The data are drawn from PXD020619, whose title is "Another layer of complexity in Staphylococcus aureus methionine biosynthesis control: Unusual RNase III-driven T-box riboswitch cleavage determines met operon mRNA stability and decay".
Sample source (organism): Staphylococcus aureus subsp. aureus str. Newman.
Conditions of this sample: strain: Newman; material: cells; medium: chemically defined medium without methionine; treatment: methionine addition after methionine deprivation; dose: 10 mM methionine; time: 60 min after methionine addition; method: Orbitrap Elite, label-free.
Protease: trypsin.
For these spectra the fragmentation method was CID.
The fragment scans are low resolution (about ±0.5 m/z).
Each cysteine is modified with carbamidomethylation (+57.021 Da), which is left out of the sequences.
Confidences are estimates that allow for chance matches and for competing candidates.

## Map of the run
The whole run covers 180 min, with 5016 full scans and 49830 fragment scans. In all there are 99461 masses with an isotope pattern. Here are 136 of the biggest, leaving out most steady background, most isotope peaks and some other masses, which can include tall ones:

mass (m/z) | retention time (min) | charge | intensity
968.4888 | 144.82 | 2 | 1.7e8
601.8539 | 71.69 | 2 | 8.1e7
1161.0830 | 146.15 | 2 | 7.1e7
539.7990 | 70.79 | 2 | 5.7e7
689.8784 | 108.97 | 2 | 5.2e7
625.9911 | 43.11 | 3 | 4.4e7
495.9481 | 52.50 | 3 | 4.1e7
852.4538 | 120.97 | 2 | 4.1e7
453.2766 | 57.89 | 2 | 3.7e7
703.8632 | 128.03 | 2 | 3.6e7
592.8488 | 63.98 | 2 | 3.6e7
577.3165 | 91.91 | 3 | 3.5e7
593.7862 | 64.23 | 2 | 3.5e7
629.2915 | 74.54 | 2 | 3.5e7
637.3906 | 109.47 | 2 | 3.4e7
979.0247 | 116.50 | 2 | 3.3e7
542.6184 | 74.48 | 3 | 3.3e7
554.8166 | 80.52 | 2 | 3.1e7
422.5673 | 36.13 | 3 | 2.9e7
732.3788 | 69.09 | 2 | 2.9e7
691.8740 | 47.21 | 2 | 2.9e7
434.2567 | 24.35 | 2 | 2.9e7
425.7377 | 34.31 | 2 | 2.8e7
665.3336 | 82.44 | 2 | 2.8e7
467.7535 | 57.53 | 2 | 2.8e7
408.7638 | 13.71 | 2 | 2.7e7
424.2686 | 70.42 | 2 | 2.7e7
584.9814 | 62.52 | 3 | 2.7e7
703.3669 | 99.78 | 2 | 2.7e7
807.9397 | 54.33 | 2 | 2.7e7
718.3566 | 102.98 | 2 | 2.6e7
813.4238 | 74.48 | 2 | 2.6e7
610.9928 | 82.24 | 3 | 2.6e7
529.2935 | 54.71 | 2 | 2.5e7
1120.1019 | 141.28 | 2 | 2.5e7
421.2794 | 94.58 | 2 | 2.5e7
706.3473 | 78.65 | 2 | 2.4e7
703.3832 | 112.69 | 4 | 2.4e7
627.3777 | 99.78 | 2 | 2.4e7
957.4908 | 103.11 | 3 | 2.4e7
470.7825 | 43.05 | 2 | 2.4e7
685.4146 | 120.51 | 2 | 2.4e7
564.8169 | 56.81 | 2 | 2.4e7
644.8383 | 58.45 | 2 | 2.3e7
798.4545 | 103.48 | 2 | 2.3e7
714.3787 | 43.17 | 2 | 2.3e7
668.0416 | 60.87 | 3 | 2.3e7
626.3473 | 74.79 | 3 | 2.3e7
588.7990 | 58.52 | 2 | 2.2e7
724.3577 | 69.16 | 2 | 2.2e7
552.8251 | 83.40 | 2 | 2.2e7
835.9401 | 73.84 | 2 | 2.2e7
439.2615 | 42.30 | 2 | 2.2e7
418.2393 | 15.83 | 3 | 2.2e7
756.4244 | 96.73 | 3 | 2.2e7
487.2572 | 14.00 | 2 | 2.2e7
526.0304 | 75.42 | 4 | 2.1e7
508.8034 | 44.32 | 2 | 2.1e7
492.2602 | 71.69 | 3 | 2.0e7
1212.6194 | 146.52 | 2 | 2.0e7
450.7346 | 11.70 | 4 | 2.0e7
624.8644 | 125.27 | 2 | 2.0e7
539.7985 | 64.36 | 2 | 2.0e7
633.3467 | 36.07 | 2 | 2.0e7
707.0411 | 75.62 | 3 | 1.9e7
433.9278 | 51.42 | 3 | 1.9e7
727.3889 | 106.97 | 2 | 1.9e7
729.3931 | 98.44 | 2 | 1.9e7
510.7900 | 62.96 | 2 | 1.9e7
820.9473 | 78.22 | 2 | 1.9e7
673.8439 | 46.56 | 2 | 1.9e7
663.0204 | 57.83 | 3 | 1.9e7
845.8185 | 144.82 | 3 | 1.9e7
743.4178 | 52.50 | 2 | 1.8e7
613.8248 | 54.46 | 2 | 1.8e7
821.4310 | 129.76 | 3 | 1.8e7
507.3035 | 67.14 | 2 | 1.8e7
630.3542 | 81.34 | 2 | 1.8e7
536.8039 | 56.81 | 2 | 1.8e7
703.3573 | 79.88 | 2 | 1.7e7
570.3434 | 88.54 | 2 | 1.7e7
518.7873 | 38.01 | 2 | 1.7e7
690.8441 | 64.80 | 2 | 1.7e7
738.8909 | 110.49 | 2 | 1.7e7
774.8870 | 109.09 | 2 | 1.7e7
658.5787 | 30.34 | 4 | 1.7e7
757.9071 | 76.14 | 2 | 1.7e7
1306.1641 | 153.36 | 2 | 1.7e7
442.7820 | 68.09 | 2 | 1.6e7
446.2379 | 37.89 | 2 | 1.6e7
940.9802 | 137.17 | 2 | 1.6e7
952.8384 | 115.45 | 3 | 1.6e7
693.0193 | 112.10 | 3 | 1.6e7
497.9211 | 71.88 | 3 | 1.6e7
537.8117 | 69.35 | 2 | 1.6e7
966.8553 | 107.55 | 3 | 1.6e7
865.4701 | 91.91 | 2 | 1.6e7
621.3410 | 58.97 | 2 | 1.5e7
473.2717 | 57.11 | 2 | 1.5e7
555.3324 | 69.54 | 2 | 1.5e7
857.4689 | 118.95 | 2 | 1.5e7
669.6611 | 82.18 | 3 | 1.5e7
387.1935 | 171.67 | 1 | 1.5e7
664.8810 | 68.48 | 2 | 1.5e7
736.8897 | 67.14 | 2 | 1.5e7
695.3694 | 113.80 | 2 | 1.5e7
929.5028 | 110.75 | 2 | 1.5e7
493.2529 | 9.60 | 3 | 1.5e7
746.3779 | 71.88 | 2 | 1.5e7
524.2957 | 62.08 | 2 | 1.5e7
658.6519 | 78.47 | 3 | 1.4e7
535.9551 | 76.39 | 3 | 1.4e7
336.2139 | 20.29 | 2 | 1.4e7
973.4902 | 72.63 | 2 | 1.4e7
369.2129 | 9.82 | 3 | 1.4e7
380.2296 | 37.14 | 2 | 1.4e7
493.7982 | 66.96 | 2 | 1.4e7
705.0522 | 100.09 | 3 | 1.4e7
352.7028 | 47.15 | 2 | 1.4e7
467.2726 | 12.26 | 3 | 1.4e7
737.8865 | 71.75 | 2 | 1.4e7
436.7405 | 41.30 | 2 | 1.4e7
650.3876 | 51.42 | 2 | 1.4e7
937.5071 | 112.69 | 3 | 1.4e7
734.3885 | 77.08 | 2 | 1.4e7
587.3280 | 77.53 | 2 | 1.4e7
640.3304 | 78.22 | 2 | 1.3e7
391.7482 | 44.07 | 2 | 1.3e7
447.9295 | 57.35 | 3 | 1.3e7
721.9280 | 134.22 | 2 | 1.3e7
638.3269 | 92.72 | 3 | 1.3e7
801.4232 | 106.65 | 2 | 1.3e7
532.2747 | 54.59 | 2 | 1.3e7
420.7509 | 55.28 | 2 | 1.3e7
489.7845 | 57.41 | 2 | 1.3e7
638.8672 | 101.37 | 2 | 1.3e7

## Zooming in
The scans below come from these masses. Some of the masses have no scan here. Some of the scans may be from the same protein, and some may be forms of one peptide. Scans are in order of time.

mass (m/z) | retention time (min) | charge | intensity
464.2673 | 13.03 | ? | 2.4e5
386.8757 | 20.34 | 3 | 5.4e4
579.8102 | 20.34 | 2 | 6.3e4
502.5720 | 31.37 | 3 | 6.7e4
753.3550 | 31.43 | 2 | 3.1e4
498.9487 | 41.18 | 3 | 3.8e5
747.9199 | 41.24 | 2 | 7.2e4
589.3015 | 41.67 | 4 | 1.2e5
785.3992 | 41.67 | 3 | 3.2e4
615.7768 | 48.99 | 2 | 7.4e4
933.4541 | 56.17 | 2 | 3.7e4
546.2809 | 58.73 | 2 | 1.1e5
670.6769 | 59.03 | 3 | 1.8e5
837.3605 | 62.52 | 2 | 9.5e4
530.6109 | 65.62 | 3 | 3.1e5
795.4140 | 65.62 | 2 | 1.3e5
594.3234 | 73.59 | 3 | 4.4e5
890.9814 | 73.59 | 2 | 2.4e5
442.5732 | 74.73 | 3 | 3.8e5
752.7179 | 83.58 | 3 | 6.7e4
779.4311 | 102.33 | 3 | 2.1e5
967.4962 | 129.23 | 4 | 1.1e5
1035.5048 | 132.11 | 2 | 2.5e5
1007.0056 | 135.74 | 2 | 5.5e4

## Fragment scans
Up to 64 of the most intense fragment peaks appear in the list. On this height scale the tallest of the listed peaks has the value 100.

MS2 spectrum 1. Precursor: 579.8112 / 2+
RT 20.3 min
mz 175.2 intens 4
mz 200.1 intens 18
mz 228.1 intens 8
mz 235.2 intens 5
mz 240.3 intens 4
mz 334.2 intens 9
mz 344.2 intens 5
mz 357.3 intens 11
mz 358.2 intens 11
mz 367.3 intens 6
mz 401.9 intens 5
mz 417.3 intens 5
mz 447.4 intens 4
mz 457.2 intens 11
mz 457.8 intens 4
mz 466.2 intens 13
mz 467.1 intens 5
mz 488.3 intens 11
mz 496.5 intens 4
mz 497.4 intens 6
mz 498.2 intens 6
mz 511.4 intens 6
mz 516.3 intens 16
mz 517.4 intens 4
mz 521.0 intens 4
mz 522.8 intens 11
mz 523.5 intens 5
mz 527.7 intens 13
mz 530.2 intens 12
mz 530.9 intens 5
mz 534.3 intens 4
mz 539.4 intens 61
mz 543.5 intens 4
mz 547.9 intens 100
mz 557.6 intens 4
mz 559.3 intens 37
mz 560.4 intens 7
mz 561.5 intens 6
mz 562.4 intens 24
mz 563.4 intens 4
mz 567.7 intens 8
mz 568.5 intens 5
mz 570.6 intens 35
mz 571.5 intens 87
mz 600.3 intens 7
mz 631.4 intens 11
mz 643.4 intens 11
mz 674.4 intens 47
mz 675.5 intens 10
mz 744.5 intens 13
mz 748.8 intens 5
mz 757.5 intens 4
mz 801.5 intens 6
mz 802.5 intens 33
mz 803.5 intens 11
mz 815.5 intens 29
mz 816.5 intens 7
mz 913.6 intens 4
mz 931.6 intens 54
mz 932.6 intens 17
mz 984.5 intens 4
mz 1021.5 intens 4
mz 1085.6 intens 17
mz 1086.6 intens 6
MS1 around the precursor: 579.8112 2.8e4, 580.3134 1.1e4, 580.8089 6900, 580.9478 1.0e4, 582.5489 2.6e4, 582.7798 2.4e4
Peaks accounted for:
175.2 y1 +R
417.3 y3 +LE
488.3 y4 +A
559.3 y5 +A
674.4 y6 +D
802.5 y7 +K
401.9 y7++
931.6 y8 +E
466.2 y8++
522.8 y9++ +I
228.1 b2 +NI
357.3 b3 +E
600.3 b5 +KD
984.5 b9
200.1 a2
643.4 a6
457.2 a4 or y8-H2O++
570.6 prec-H2O++
560.4 y5 isotope
675.5 y6 isotope
803.5 y7 isotope
932.6 y8 isotope
Call: NIEKDAALER
Probability: 99%

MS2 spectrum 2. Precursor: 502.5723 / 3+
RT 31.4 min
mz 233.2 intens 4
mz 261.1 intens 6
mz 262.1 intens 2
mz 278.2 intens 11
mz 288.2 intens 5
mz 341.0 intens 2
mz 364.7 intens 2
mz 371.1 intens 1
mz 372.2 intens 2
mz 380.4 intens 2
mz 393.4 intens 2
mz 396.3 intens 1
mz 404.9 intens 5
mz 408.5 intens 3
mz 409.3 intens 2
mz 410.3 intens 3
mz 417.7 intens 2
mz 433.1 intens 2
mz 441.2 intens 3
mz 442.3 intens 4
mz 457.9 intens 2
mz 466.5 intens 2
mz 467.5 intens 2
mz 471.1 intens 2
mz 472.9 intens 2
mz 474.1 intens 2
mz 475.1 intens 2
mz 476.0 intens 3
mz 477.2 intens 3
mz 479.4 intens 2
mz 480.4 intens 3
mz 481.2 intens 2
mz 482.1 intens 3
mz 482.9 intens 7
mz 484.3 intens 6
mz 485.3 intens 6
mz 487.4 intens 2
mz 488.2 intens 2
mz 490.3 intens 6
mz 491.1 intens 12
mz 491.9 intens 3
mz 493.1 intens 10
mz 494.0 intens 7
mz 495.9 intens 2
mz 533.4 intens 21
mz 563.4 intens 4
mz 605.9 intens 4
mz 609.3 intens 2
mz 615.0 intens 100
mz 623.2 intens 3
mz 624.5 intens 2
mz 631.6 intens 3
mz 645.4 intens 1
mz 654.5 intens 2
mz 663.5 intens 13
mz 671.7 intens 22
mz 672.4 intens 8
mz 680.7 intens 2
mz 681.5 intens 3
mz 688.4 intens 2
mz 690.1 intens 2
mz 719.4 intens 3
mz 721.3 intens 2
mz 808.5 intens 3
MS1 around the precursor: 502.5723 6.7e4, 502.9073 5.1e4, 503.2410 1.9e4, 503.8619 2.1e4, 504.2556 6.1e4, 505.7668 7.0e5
Peaks accounted for:
808.5 y7
482.9 y8++ +R
533.4 y9++ +T
615.0 y10++ +Y
278.2 b2 +YN
441.2 b3 +Y
Call: YNYTRPSFSENK
Probability: 99%

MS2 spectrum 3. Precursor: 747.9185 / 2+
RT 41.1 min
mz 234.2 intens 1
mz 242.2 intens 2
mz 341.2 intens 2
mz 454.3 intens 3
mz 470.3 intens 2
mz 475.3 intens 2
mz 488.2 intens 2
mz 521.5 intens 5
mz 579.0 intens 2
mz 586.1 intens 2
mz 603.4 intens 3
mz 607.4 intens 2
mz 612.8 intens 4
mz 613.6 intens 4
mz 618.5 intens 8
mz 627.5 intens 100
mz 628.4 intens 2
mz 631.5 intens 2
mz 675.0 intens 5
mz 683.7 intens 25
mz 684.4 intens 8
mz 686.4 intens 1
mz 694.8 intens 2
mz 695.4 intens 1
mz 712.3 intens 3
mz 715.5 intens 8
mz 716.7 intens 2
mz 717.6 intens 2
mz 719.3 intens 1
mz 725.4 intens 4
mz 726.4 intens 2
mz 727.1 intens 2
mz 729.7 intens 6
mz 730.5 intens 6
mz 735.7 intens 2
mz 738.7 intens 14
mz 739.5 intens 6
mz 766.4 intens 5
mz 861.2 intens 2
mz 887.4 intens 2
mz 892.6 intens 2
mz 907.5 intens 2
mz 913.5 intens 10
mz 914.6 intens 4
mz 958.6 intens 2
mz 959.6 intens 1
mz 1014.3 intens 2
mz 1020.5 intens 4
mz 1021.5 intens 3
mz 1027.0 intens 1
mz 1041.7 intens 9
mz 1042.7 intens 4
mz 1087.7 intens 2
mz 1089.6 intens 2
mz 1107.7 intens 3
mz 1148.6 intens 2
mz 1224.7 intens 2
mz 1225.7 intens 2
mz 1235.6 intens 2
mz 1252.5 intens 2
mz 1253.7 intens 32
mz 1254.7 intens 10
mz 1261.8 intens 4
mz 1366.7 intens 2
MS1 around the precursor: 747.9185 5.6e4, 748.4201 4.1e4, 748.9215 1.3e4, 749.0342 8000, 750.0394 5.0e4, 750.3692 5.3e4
Peaks accounted for:
234.2 y2 +SK
475.3 y4 +QL
603.4 y5 +Q
766.4 y6 +Y
913.5 y7 +F
1041.7 y8 +K
521.5 y8++
579.0 y9++ +D
1253.7 y10 +P
627.5 y10++
683.7 y11++ +I
242.2 b2 +KI
454.3 b4 +PD
892.6 b7 +KFY
1020.5 b8 +Q
1261.8 b10 +QL
1235.6 y10-H2O
738.7 prec-H2O++
914.6 y7 isotope
1021.5 b8 isotope
1042.7 y8 isotope
1254.7 y10 isotope
Call: KIPDKFYQQLSK
Probability: 99%

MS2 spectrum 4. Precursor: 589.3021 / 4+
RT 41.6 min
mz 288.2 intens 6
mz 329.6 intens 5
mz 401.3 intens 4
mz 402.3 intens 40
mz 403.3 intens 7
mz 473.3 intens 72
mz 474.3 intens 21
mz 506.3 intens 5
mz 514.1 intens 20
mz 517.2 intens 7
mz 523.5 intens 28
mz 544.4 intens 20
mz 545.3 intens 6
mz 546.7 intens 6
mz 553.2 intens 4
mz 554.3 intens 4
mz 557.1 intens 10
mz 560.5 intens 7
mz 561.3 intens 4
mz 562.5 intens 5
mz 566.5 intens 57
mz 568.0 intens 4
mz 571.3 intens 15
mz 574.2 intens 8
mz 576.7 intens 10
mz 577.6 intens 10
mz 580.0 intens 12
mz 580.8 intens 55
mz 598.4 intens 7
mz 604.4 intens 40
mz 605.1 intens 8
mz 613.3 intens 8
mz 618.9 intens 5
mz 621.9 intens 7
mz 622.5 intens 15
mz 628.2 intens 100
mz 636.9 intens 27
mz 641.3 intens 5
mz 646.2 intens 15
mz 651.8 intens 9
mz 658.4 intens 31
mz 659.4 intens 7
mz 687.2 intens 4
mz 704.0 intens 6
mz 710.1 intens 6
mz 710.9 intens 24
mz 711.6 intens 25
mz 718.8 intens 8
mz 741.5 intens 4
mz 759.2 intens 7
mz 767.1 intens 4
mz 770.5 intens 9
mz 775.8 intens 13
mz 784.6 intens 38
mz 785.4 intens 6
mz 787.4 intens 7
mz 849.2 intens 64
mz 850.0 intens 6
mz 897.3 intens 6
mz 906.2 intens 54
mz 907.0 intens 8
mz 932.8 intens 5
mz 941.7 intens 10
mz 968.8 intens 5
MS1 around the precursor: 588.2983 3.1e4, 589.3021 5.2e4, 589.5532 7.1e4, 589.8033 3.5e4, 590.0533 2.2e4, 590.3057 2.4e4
Peaks accounted for:
288.2 y2 +LR
402.3 y3 +N
473.3 y4 +A
544.4 y5 +A
658.4 y6 +N
787.4 y7 +E
710.9 b13++
784.6 b14++ +F
849.2 b15++ +E
566.5 b15+++
906.2 b16++ +N
604.4 b16+++
941.7 b17++ +A
628.2 b17+++
651.8 b18+++ +A
571.3 a5
523.5 b14+++ or y9-H2O++
403.3 y3 isotope
474.3 y4 isotope
545.3 y5 isotope
659.4 y6 isotope
Call: VKNEKDAAVHAQEFENAANLR
Probability: 99%

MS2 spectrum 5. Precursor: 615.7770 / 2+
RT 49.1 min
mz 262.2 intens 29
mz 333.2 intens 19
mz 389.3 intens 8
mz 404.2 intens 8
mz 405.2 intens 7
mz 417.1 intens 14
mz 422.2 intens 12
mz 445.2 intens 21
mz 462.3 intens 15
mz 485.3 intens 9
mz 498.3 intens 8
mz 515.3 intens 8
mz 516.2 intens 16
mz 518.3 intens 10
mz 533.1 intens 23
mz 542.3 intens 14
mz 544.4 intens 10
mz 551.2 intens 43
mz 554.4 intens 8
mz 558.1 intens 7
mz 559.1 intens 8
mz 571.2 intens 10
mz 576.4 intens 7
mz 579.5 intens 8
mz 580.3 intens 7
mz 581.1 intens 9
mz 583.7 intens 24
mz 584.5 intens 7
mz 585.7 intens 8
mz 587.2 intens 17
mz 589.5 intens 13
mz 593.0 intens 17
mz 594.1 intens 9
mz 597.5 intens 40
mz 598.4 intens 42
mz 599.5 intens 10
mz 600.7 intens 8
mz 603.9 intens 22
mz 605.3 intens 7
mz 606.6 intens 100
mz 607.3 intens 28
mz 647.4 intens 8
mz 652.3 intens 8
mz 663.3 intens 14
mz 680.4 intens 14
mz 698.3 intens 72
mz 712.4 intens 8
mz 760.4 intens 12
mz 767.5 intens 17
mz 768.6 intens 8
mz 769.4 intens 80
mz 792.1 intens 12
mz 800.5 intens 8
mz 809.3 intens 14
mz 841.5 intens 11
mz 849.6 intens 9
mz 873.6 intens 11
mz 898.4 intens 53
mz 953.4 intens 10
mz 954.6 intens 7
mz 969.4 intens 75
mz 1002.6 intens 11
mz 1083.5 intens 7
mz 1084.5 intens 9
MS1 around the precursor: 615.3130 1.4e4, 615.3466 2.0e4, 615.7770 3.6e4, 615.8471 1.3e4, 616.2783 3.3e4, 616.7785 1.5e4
Peaks accounted for:
422.2 y3 +QM(ox)K
551.2 y4 +E
698.3 y5 +F
769.4 y6 +A
898.4 y7 +E
969.4 y8 +A
485.3 y8++
1083.5 y9 +N
542.3 y9++
262.2 b2 +FN
333.2 b3 +A
462.3 b4 +E
680.4 b6 +AF
809.3 b7 +E
1084.5 b9 +QM(ox)
404.2 y3-H2O
445.2 b4-NH3
515.3 b5-H2O
516.2 b5-NH3
663.3 b6-NH3
652.3 a6
606.6 prec-H2O++
Call: FNAEAFEQM(ox)K
Probability: 99%

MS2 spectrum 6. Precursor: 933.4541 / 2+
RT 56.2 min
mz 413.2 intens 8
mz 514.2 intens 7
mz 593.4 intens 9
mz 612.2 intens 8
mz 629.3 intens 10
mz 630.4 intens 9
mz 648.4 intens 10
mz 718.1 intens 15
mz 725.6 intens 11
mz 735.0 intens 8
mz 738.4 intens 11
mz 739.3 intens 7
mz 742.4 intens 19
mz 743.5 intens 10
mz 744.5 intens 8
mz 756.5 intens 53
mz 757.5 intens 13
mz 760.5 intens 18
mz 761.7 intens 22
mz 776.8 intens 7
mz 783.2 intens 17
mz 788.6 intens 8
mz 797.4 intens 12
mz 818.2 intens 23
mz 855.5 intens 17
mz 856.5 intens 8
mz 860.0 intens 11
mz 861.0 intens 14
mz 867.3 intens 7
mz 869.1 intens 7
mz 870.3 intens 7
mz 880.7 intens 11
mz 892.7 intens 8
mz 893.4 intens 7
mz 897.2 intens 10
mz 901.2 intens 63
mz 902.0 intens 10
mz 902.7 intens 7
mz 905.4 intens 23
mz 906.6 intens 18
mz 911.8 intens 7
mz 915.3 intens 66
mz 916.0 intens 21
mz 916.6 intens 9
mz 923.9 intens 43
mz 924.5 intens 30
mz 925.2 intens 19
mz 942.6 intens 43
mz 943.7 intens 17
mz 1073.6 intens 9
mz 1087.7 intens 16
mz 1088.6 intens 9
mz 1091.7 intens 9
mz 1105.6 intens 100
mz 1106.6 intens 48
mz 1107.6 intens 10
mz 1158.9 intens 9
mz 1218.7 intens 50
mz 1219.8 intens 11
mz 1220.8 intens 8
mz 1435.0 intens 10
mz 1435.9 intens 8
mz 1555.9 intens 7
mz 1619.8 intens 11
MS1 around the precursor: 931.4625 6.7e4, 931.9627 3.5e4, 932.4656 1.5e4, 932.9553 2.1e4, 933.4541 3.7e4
Peaks accounted for:
514.2 y4
756.5 y6 +NQ
855.5 y7 +V
942.6 y8 +S
1105.6 y9 +Y
1218.7 y10 +I
718.1 y12++ +SE
761.7 y13++ +S
818.2 y14++ +L
760.5 b7
738.4 y6-H2O
1087.7 y9-H2O
629.3 b6-H2O
742.4 b7-H2O
413.2 y3 or b4-H2O
923.9 prec-H2O++
743.5 b7-H2O isotope
757.5 y6 isotope
856.5 y7 isotope
943.7 y8 isotope
1106.6 y9 isotope
1219.8 y10 isotope
Call: ETLSSEIYSVNQTEHK at M+1
Probability: 99%

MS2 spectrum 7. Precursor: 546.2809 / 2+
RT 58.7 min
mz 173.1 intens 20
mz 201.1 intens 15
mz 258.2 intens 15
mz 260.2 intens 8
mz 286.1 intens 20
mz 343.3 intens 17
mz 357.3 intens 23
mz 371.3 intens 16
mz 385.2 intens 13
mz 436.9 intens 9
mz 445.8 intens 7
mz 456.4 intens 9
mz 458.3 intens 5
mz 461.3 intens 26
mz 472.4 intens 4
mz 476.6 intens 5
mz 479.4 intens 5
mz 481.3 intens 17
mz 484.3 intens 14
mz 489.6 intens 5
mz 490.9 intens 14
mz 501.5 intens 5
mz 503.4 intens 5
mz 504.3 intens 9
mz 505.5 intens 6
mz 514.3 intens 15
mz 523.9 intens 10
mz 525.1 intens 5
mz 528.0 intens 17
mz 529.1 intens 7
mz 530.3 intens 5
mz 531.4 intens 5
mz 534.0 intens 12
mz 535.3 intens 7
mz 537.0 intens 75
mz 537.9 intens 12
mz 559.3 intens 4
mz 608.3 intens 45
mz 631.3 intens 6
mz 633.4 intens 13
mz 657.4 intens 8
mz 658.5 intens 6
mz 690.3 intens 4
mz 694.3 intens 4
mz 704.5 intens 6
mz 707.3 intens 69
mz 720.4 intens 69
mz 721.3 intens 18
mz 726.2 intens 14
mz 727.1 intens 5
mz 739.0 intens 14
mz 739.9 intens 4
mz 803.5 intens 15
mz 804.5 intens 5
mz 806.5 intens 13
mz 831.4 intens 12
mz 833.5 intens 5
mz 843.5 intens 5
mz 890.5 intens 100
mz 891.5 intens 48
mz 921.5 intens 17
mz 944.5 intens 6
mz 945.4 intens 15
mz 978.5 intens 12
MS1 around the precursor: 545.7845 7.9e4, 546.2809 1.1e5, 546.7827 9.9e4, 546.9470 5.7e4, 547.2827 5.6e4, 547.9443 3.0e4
Peaks accounted for:
461.3 y3 +WQK
608.3 y4 +M(ox)
707.3 y5 +V
806.5 y6 +V
921.5 y7 +D
978.5 y8 +G
286.1 b3 +LGD
385.2 b4 +V
484.3 b5 +V
631.3 b6 +M(ox)
945.4 b8 +WQ
690.3 y5-NH3
258.2 a3 or y2-NH3
537.0 prec-H2O++
Call: LGDVVM(ox)WQK
Probability: 99%

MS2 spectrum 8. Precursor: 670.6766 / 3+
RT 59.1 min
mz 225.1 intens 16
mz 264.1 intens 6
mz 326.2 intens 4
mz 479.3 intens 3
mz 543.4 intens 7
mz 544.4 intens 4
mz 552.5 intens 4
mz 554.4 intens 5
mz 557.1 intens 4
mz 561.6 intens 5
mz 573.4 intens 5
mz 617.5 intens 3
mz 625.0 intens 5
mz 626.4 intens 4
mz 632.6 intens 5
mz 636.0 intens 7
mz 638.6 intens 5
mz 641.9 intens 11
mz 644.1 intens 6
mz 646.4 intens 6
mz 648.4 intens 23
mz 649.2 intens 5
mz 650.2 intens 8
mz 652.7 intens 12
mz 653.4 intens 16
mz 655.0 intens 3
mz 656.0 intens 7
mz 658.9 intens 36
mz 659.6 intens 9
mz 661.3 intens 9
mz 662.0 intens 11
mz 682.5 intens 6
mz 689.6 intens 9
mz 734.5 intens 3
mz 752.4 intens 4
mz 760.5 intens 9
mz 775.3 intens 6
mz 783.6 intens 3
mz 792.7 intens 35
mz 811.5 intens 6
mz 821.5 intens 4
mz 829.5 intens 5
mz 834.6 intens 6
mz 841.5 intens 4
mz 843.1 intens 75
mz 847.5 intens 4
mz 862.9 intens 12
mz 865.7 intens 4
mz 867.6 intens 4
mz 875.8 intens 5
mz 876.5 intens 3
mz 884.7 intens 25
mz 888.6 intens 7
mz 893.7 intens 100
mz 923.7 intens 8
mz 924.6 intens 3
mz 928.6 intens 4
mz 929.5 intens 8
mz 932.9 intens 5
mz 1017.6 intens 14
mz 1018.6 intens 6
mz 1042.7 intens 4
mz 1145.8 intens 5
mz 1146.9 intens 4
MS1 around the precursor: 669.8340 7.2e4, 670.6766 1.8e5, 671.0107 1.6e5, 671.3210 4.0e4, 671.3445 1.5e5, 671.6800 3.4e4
Peaks accounted for:
646.4 y5
775.3 y6 +E
888.6 y7 +I
1017.6 y8 +E
1145.8 y9 +K
792.7 y13++
843.1 y14++ +T
893.7 y15++ +T
641.9 y16+++ +H
225.1 b2 +SH
326.2 b3 +T
752.4 b7
865.7 b8 +L
811.5 b14++
884.7 y15-H2O++
1018.6 y8 isotope
1146.9 y9 isotope
Call: SHTTPNNLKEIEQEIEK
Probability: 99%

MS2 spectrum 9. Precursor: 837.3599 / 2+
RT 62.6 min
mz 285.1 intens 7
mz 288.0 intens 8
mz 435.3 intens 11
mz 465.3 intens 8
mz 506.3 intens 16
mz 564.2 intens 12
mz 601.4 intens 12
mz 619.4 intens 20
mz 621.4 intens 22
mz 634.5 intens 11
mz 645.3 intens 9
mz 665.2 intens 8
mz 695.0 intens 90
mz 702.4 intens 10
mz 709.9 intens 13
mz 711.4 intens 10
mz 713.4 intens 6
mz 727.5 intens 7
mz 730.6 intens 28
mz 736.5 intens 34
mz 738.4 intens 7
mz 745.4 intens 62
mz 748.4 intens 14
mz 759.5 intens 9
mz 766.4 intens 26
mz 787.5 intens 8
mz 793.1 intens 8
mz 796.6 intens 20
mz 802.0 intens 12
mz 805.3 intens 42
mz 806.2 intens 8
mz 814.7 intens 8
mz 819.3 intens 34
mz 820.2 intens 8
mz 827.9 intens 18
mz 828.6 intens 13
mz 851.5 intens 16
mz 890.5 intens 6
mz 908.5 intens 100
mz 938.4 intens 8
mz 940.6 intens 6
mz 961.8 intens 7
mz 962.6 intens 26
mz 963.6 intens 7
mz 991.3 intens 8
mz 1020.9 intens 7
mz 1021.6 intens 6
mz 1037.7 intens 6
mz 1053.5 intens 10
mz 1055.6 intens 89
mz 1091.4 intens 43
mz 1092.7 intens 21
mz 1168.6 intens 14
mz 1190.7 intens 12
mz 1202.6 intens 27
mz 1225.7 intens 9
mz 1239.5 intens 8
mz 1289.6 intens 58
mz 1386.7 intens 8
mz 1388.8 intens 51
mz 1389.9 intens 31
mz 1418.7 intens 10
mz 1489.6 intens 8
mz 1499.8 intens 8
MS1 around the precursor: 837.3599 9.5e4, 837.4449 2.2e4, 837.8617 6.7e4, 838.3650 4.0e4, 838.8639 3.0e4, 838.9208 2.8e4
Peaks accounted for:
435.3 y3 +M(ox)IR
506.3 y4 +A
621.4 y5 +D
736.5 y6 +D
851.5 y7 +D
908.5 y8 +G
1055.6 y9 +F
1202.6 y10 +M(ox)
1289.6 y11 +S
645.3 y11++
1418.7 y12 +E
709.9 y12++
1489.6 y13 +A
745.4 y13++
802.0 y14++ +L
619.4 b6
766.4 b7 +F
938.4 b9 +GD
1053.5 b10 +D
1168.6 b11 +D
1239.5 b12 +A
1386.7 b13 +M(ox)
1499.8 b14 +I
890.5 y8-H2O
1037.7 y9-H2O
793.1 y14-H2O++
601.4 b6-H2O
748.4 b7-H2O
738.4 a7
828.6 prec-H2O++
Call: ALAESM(ox)FGDDDAM(ox)IR
Probability: 99%

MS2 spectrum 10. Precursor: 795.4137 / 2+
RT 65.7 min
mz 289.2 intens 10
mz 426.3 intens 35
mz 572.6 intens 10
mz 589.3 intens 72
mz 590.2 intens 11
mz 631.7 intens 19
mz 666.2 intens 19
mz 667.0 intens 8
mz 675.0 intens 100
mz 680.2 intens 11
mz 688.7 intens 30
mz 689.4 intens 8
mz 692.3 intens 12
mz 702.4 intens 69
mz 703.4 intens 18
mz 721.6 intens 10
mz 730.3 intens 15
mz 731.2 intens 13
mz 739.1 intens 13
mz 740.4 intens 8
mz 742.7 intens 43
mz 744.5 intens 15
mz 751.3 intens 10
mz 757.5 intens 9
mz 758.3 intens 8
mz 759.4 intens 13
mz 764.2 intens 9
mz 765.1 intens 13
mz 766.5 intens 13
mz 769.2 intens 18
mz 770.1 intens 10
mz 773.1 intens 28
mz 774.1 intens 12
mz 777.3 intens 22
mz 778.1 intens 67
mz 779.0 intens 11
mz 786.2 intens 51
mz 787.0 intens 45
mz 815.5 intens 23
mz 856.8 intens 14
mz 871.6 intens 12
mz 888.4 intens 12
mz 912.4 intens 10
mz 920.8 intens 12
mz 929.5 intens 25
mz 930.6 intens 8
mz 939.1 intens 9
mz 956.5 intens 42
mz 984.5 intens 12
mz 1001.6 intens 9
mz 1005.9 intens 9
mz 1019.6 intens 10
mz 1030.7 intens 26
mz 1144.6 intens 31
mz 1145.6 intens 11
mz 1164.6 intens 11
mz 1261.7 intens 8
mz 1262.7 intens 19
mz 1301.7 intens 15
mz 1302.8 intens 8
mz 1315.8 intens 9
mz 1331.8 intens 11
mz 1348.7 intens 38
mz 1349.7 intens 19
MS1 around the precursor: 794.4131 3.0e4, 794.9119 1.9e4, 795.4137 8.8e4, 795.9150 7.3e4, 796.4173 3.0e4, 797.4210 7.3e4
Peaks accounted for:
289.2 y2 +NR
426.3 y3 +H
589.3 y4 +Y
702.4 y5 +L
815.5 y6 +I
929.5 y7 +N
1030.7 y8 +T
1144.6 y9 +N
1348.7 y11 +GF
675.0 y11++
739.1 y12++ +Q
888.4 b8
1001.6 b9 +L
1164.6 b10 +Y
1301.7 b11 +H
984.5 b9-NH3
786.2 prec-H2O++
590.2 y4 isotope
703.4 y5 isotope
930.6 y7 isotope
1145.6 y9 isotope
1302.8 b11 isotope
1349.7 y11 isotope
Call: LQGFNTNILYHNR
Probability: 99%

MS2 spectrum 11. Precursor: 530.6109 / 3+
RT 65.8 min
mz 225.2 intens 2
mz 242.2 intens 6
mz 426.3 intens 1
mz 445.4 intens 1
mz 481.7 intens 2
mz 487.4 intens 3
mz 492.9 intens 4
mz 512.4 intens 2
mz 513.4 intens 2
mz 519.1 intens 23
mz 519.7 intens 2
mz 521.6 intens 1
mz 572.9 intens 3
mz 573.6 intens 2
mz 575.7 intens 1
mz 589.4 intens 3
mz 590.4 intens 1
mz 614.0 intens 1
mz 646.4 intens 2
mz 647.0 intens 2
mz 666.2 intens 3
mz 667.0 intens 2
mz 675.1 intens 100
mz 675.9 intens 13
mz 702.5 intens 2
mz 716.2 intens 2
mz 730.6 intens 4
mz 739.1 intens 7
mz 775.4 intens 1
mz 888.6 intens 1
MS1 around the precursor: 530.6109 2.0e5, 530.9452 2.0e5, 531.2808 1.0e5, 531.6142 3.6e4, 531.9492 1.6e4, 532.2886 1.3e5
The same neutral mass as scan 10, at another charge and at about the same time. Recurring here: that scan's y4, y5, y11++ and y12++.
Peaks accounted for:
589.4 y4
702.5 y5 +L
572.9 y9++
646.4 y10++ +F
675.1 y11++ +G
739.1 y12++ +Q
242.2 b2 +LQ
775.4 b7
225.2 b2-NH3
590.4 y4 isotope
Call: LQGFNTNILYHNR
Probability: 99%

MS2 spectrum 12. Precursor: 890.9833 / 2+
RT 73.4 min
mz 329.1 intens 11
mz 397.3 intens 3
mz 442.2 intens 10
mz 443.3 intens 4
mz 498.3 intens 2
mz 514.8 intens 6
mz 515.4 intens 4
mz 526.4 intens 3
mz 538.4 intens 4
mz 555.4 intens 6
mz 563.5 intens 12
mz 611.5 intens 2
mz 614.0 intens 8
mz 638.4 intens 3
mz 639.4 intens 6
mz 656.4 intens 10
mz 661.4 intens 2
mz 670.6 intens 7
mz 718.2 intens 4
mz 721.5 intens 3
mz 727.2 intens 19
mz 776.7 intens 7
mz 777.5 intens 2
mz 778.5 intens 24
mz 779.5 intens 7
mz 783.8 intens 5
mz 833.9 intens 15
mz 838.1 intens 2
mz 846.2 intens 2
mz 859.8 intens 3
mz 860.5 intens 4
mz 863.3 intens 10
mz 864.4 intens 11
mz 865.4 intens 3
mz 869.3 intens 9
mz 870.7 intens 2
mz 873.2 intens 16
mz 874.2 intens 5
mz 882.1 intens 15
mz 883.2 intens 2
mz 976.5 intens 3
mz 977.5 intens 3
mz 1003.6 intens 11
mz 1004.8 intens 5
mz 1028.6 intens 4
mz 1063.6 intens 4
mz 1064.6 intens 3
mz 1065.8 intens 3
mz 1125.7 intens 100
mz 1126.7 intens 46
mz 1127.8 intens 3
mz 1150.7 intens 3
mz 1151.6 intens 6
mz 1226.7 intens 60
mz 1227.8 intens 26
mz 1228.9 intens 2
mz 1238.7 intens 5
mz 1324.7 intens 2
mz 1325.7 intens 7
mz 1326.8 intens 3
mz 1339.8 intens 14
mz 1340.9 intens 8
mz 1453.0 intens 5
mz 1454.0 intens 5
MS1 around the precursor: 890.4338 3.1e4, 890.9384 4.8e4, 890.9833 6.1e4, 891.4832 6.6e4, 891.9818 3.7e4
Peaks accounted for:
721.5 y7
778.5 y8 +G
1028.6 y10 +HI
1125.7 y11 +P
1226.7 y12 +T
614.0 y12++
1339.8 y13 +I
670.6 y13++
1453.0 y14 +L
727.2 y14++
776.7 y15++ +V
833.9 y16++ +N
329.1 b3 +DNV
442.2 b4 +L
555.4 b5 +I
656.4 b6 +T
1003.6 b9 +PHI
538.4 b5-NH3
638.4 b6-H2O
639.4 b6-NH3
563.5 y5 or y11++
882.1 prec-H2O++
443.3 b4 isotope
779.5 y8 isotope
1004.8 b9 isotope
1126.7 y11 isotope
1227.8 y12 isotope
1340.9 y13 isotope
1454.0 y14 isotope
Call: DNVLITPHIGSASVTTR
Probability: 99%

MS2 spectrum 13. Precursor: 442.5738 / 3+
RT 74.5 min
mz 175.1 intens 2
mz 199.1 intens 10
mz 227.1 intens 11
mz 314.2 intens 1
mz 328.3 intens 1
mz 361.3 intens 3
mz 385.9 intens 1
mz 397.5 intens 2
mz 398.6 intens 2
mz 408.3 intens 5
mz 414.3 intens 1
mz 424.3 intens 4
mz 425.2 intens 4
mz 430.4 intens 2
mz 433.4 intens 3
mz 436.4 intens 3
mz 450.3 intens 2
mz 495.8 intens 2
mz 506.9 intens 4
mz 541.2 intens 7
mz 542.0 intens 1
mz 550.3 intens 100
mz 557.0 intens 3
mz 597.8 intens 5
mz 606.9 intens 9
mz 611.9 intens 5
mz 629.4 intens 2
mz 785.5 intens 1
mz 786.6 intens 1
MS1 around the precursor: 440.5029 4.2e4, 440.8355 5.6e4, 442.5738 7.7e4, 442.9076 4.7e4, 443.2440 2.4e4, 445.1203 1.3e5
Peaks accounted for:
175.1 y1 +R
506.9 y8++
550.3 y9++ +S
606.9 y10++ +L
227.1 b2 +LL
424.3 y3-NH3
541.2 y9-H2O++
597.8 y10-H2O++
199.1 a2
Call: LLSLEDTLHER
Probability: 99%

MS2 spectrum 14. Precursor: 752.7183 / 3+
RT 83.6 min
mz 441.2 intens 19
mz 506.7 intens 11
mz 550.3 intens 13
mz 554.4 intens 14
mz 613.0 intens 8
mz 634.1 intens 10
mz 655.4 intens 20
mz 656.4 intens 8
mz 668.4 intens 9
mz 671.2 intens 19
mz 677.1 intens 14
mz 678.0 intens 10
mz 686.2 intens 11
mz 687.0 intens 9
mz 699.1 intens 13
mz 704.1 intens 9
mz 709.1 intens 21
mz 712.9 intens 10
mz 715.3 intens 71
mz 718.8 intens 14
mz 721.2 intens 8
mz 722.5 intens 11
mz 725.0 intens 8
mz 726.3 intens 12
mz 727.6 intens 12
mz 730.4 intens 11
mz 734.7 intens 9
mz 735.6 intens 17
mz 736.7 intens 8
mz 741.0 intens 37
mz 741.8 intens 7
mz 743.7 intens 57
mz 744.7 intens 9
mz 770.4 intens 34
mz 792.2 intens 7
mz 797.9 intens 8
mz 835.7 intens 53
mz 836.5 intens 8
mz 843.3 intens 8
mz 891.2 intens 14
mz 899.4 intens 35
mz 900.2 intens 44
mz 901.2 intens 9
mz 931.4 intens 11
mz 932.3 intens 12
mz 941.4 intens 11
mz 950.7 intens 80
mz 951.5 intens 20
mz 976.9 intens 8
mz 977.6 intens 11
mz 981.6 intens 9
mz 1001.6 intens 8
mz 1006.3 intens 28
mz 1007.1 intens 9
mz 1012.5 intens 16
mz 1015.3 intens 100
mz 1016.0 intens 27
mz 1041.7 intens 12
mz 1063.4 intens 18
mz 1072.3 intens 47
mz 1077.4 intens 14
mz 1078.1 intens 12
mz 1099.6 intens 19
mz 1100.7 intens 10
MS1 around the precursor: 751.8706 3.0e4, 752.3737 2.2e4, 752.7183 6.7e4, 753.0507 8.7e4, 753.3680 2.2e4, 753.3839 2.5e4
Peaks accounted for:
441.2 y3 +HER
554.4 y4 +L
655.4 y5 +T
770.4 y6 +D
899.4 y7 +E
1012.5 y8 +L
1099.6 y9 +S
550.3 y9++
727.6 y12++ +KLL
792.2 y13++ +E
835.7 y14++ +S
900.2 y15++ +E
950.7 y16++ +T
1015.3 y17++ +E
1072.3 y18++ +N
715.3 y18+++
931.4 b8
743.7 b13++
976.9 b17++
1041.7 b18++ +E
656.4 y5 isotope
1100.7 y9 isotope
Call: INETESEKLLSLEDTLHER
Probability: 99%

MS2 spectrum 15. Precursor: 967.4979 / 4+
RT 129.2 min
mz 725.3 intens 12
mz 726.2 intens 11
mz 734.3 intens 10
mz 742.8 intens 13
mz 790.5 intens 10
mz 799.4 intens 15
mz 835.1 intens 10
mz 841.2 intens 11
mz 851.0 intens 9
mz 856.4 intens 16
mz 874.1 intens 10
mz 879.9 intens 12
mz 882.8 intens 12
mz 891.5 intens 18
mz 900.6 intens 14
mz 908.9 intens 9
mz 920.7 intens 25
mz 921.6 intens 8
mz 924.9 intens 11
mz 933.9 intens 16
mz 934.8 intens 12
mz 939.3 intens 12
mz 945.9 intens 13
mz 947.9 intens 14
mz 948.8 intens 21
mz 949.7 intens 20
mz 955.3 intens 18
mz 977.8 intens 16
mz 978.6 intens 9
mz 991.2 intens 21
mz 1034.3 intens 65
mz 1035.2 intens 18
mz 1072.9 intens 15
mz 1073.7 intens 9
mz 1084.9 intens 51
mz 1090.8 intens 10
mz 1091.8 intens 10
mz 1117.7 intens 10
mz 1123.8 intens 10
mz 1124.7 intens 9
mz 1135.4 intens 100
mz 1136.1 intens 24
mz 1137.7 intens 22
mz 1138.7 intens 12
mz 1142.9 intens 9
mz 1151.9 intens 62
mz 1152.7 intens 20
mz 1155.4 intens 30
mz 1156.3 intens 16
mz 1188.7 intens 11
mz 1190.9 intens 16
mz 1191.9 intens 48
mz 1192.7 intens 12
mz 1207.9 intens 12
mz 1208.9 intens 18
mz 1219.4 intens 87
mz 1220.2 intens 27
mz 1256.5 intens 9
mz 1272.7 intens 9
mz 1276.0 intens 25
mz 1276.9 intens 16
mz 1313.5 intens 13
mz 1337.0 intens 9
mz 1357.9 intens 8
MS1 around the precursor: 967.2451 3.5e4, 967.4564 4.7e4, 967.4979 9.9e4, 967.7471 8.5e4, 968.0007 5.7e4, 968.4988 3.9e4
Peaks accounted for:
1188.7 y10
977.8 y17++
1034.3 y18++ +I
1084.9 y19++ +T
1135.4 y20++ +T
1191.9 y21++ +I
900.6 b16++
1256.5 y22++ or y33+++
Call: VTHFNDEATLLNEITTINPNEVVINDNISDNLKR at M+1
Probability: 60%
Close rivals: VTHFNDEATLLNEITTIN(deam)PNEVVINDNISDNLKR, 10%; VTHFNDEATLLNEITTINPN(deam)EVVINDNISDNLKR, 10%

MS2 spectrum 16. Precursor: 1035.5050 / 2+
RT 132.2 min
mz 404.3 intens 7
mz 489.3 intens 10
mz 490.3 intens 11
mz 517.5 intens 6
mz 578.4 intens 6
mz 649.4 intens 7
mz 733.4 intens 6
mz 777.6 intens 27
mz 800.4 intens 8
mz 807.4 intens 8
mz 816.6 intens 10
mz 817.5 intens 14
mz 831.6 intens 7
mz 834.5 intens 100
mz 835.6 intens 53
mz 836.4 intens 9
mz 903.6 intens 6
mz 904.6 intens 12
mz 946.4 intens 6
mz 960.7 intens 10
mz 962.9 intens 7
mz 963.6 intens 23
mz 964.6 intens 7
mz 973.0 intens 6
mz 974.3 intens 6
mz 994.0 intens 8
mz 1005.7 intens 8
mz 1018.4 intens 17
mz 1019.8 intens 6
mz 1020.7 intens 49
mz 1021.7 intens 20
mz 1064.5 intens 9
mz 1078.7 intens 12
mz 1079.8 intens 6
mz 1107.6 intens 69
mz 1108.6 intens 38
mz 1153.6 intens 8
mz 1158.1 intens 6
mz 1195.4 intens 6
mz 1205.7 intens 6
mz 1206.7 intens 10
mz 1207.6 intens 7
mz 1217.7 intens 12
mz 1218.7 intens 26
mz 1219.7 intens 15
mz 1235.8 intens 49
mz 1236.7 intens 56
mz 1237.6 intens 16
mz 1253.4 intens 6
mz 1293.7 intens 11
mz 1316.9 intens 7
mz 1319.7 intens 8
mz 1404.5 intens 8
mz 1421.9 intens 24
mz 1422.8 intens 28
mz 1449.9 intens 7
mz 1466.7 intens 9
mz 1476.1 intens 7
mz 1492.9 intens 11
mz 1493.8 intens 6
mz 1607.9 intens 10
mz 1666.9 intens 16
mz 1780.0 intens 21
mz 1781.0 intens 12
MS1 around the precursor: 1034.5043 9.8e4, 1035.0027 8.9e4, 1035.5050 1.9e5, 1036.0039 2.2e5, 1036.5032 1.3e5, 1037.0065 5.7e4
Peaks accounted for:
404.3 y4
517.5 y5 +L
777.6 y7 +PY
834.5 y8 +G
1020.7 y9 +W
1107.6 y10 +S
1235.8 y11 +Q
1421.9 y12 +W
1492.9 y13 +A
1607.9 y14 +D
904.6 y16++ +EA
578.4 b5
649.4 b6 +A
963.6 b8 +WQ
1236.7 b10 +SW
1293.7 b11 +G
1666.9 b14 +PYL
1780.0 b15 +L
816.6 y8-H2O
1217.7 y11-H2O
817.5 b7-H2O
946.4 b8-NH3
1218.7 y11-NH3 or b10-H2O
835.6 y8 isotope
964.6 b8 isotope
1021.7 y9 isotope
1108.6 y10 isotope
1237.6 b10 isotope
1493.8 y13 isotope
1781.0 b15 isotope
Call: YVEADAWQSWGPYLLSGK
Probability: 99%

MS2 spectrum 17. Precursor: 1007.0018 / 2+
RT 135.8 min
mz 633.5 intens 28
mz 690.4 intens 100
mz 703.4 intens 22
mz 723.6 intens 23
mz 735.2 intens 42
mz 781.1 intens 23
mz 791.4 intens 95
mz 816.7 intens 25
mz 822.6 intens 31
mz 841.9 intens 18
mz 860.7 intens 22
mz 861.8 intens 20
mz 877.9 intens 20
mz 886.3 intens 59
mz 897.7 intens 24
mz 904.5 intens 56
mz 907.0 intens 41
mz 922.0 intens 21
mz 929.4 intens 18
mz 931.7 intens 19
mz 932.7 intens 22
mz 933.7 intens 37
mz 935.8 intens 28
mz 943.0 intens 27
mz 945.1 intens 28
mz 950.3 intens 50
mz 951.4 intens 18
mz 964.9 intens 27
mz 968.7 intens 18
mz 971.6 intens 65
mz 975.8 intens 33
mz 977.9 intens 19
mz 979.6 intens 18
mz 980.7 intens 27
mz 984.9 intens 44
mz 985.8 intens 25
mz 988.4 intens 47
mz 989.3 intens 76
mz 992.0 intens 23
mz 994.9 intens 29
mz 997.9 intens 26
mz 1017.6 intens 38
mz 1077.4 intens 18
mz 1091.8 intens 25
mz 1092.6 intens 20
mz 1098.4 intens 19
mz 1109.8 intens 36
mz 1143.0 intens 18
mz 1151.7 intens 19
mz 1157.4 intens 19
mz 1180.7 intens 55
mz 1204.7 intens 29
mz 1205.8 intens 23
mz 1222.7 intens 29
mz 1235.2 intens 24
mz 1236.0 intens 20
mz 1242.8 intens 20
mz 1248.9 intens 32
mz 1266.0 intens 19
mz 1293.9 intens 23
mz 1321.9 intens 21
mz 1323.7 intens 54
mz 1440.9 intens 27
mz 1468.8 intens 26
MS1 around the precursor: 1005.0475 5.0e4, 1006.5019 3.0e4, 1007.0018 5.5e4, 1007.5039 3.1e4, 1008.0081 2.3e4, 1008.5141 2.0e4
Peaks accounted for:
633.5 y6
690.4 y7 +G
791.4 y8 +T
904.5 y9 +I
1017.6 y10 +L
1180.7 y11 +Y
1293.9 y12 +I
1440.9 y13 +F
1222.7 b10
1323.7 b11 +T
703.4 b6-NH3
1204.7 b10-H2O
1205.8 b10-H2O isotope
Call: LDNETFIYLITGPNMSGK
Probability: 99%

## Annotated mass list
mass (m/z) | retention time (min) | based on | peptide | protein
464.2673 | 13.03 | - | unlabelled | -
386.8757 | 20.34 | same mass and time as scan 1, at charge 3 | NIEKDAALER | clpC
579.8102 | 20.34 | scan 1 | NIEKDAALER | clpC
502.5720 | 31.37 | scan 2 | YNYTRPSFSENK | mutS
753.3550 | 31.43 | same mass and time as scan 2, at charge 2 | YNYTRPSFSENK | mutS
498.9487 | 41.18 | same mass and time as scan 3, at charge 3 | KIPDKFYQQLSK | D-isomer specific 2-hydroxyacid dehydrogenase (A0A0H3KBQ5)
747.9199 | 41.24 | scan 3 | KIPDKFYQQLSK | D-isomer specific 2-hydroxyacid dehydrogenase (A0A0H3KBQ5)
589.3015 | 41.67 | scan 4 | VKNEKDAAVHAQEFENAANLR | clpC
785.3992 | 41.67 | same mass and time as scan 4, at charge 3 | VKNEKDAAVHAQEFENAANLR | clpC
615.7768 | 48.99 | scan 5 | FNAEAFEQM(ox)K | D-isomer specific 2-hydroxyacid dehydrogenase (A0A0H3KBQ5)
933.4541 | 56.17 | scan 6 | ETLSSEIYSVNQTEHK at M+1 | mutS
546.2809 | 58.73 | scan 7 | LGDVVM(ox)WQK | D-isomer specific 2-hydroxyacid dehydrogenase (A0A0H3KBQ5)
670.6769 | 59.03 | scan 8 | SHTTPNNLKEIEQEIEK | clpC
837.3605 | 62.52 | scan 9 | ALAESM(ox)FGDDDAM(ox)IR | clpC
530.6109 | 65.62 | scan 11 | LQGFNTNILYHNR | D-isomer specific 2-hydroxyacid dehydrogenase (A0A0H3KBQ5)
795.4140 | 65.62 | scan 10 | LQGFNTNILYHNR | D-isomer specific 2-hydroxyacid dehydrogenase (A0A0H3KBQ5)
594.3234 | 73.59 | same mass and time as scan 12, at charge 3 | DNVLITPHIGSASVTTR | D-isomer specific 2-hydroxyacid dehydrogenase (A0A0H3KBQ5)
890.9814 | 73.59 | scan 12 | DNVLITPHIGSASVTTR | D-isomer specific 2-hydroxyacid dehydrogenase (A0A0H3KBQ5)
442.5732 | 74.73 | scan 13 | LLSLEDTLHER | clpC
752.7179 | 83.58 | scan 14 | INETESEKLLSLEDTLHER | clpC
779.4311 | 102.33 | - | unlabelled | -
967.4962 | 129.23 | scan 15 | VTHFNDEATLLNEITTINPNEVVINDNISDNLKR at M+1 (uncertain) | mutS, if the peptide is right
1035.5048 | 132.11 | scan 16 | YVEADAWQSWGPYLLSGK | D-isomer specific 2-hydroxyacid dehydrogenase (A0A0H3KBQ5)
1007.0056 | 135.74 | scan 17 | LDNETFIYLITGPNMSGK | mutS

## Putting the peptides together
- Scans 1, 4, 8, 9, 13 and 14: 6 peptides of ATP-dependent Clp protease ATP-binding subunit ClpC (clpC, Q99W78). These scans cover residues 323-332, 406-443, 491-509 and 557-571 of its 818 residues.
- Scans 2, 6 and 17: 3 peptides of DNA mismatch repair protein MutS (mutS, A6QGJ4). These scans cover residues 197-212, 552-563 and 591-608 of its 872 residues. Scan 15 may belong here too.
- Scans 3, 5, 7, 10, 11, 12 and 16: 6 peptides of D-isomer specific 2-hydroxyacid dehydrogenase (NWMN_0801, A0A0H3KBQ5). These scans cover residues 9-29, 125-142, 165-177, 218-227 and 278-294 of its 319 residues.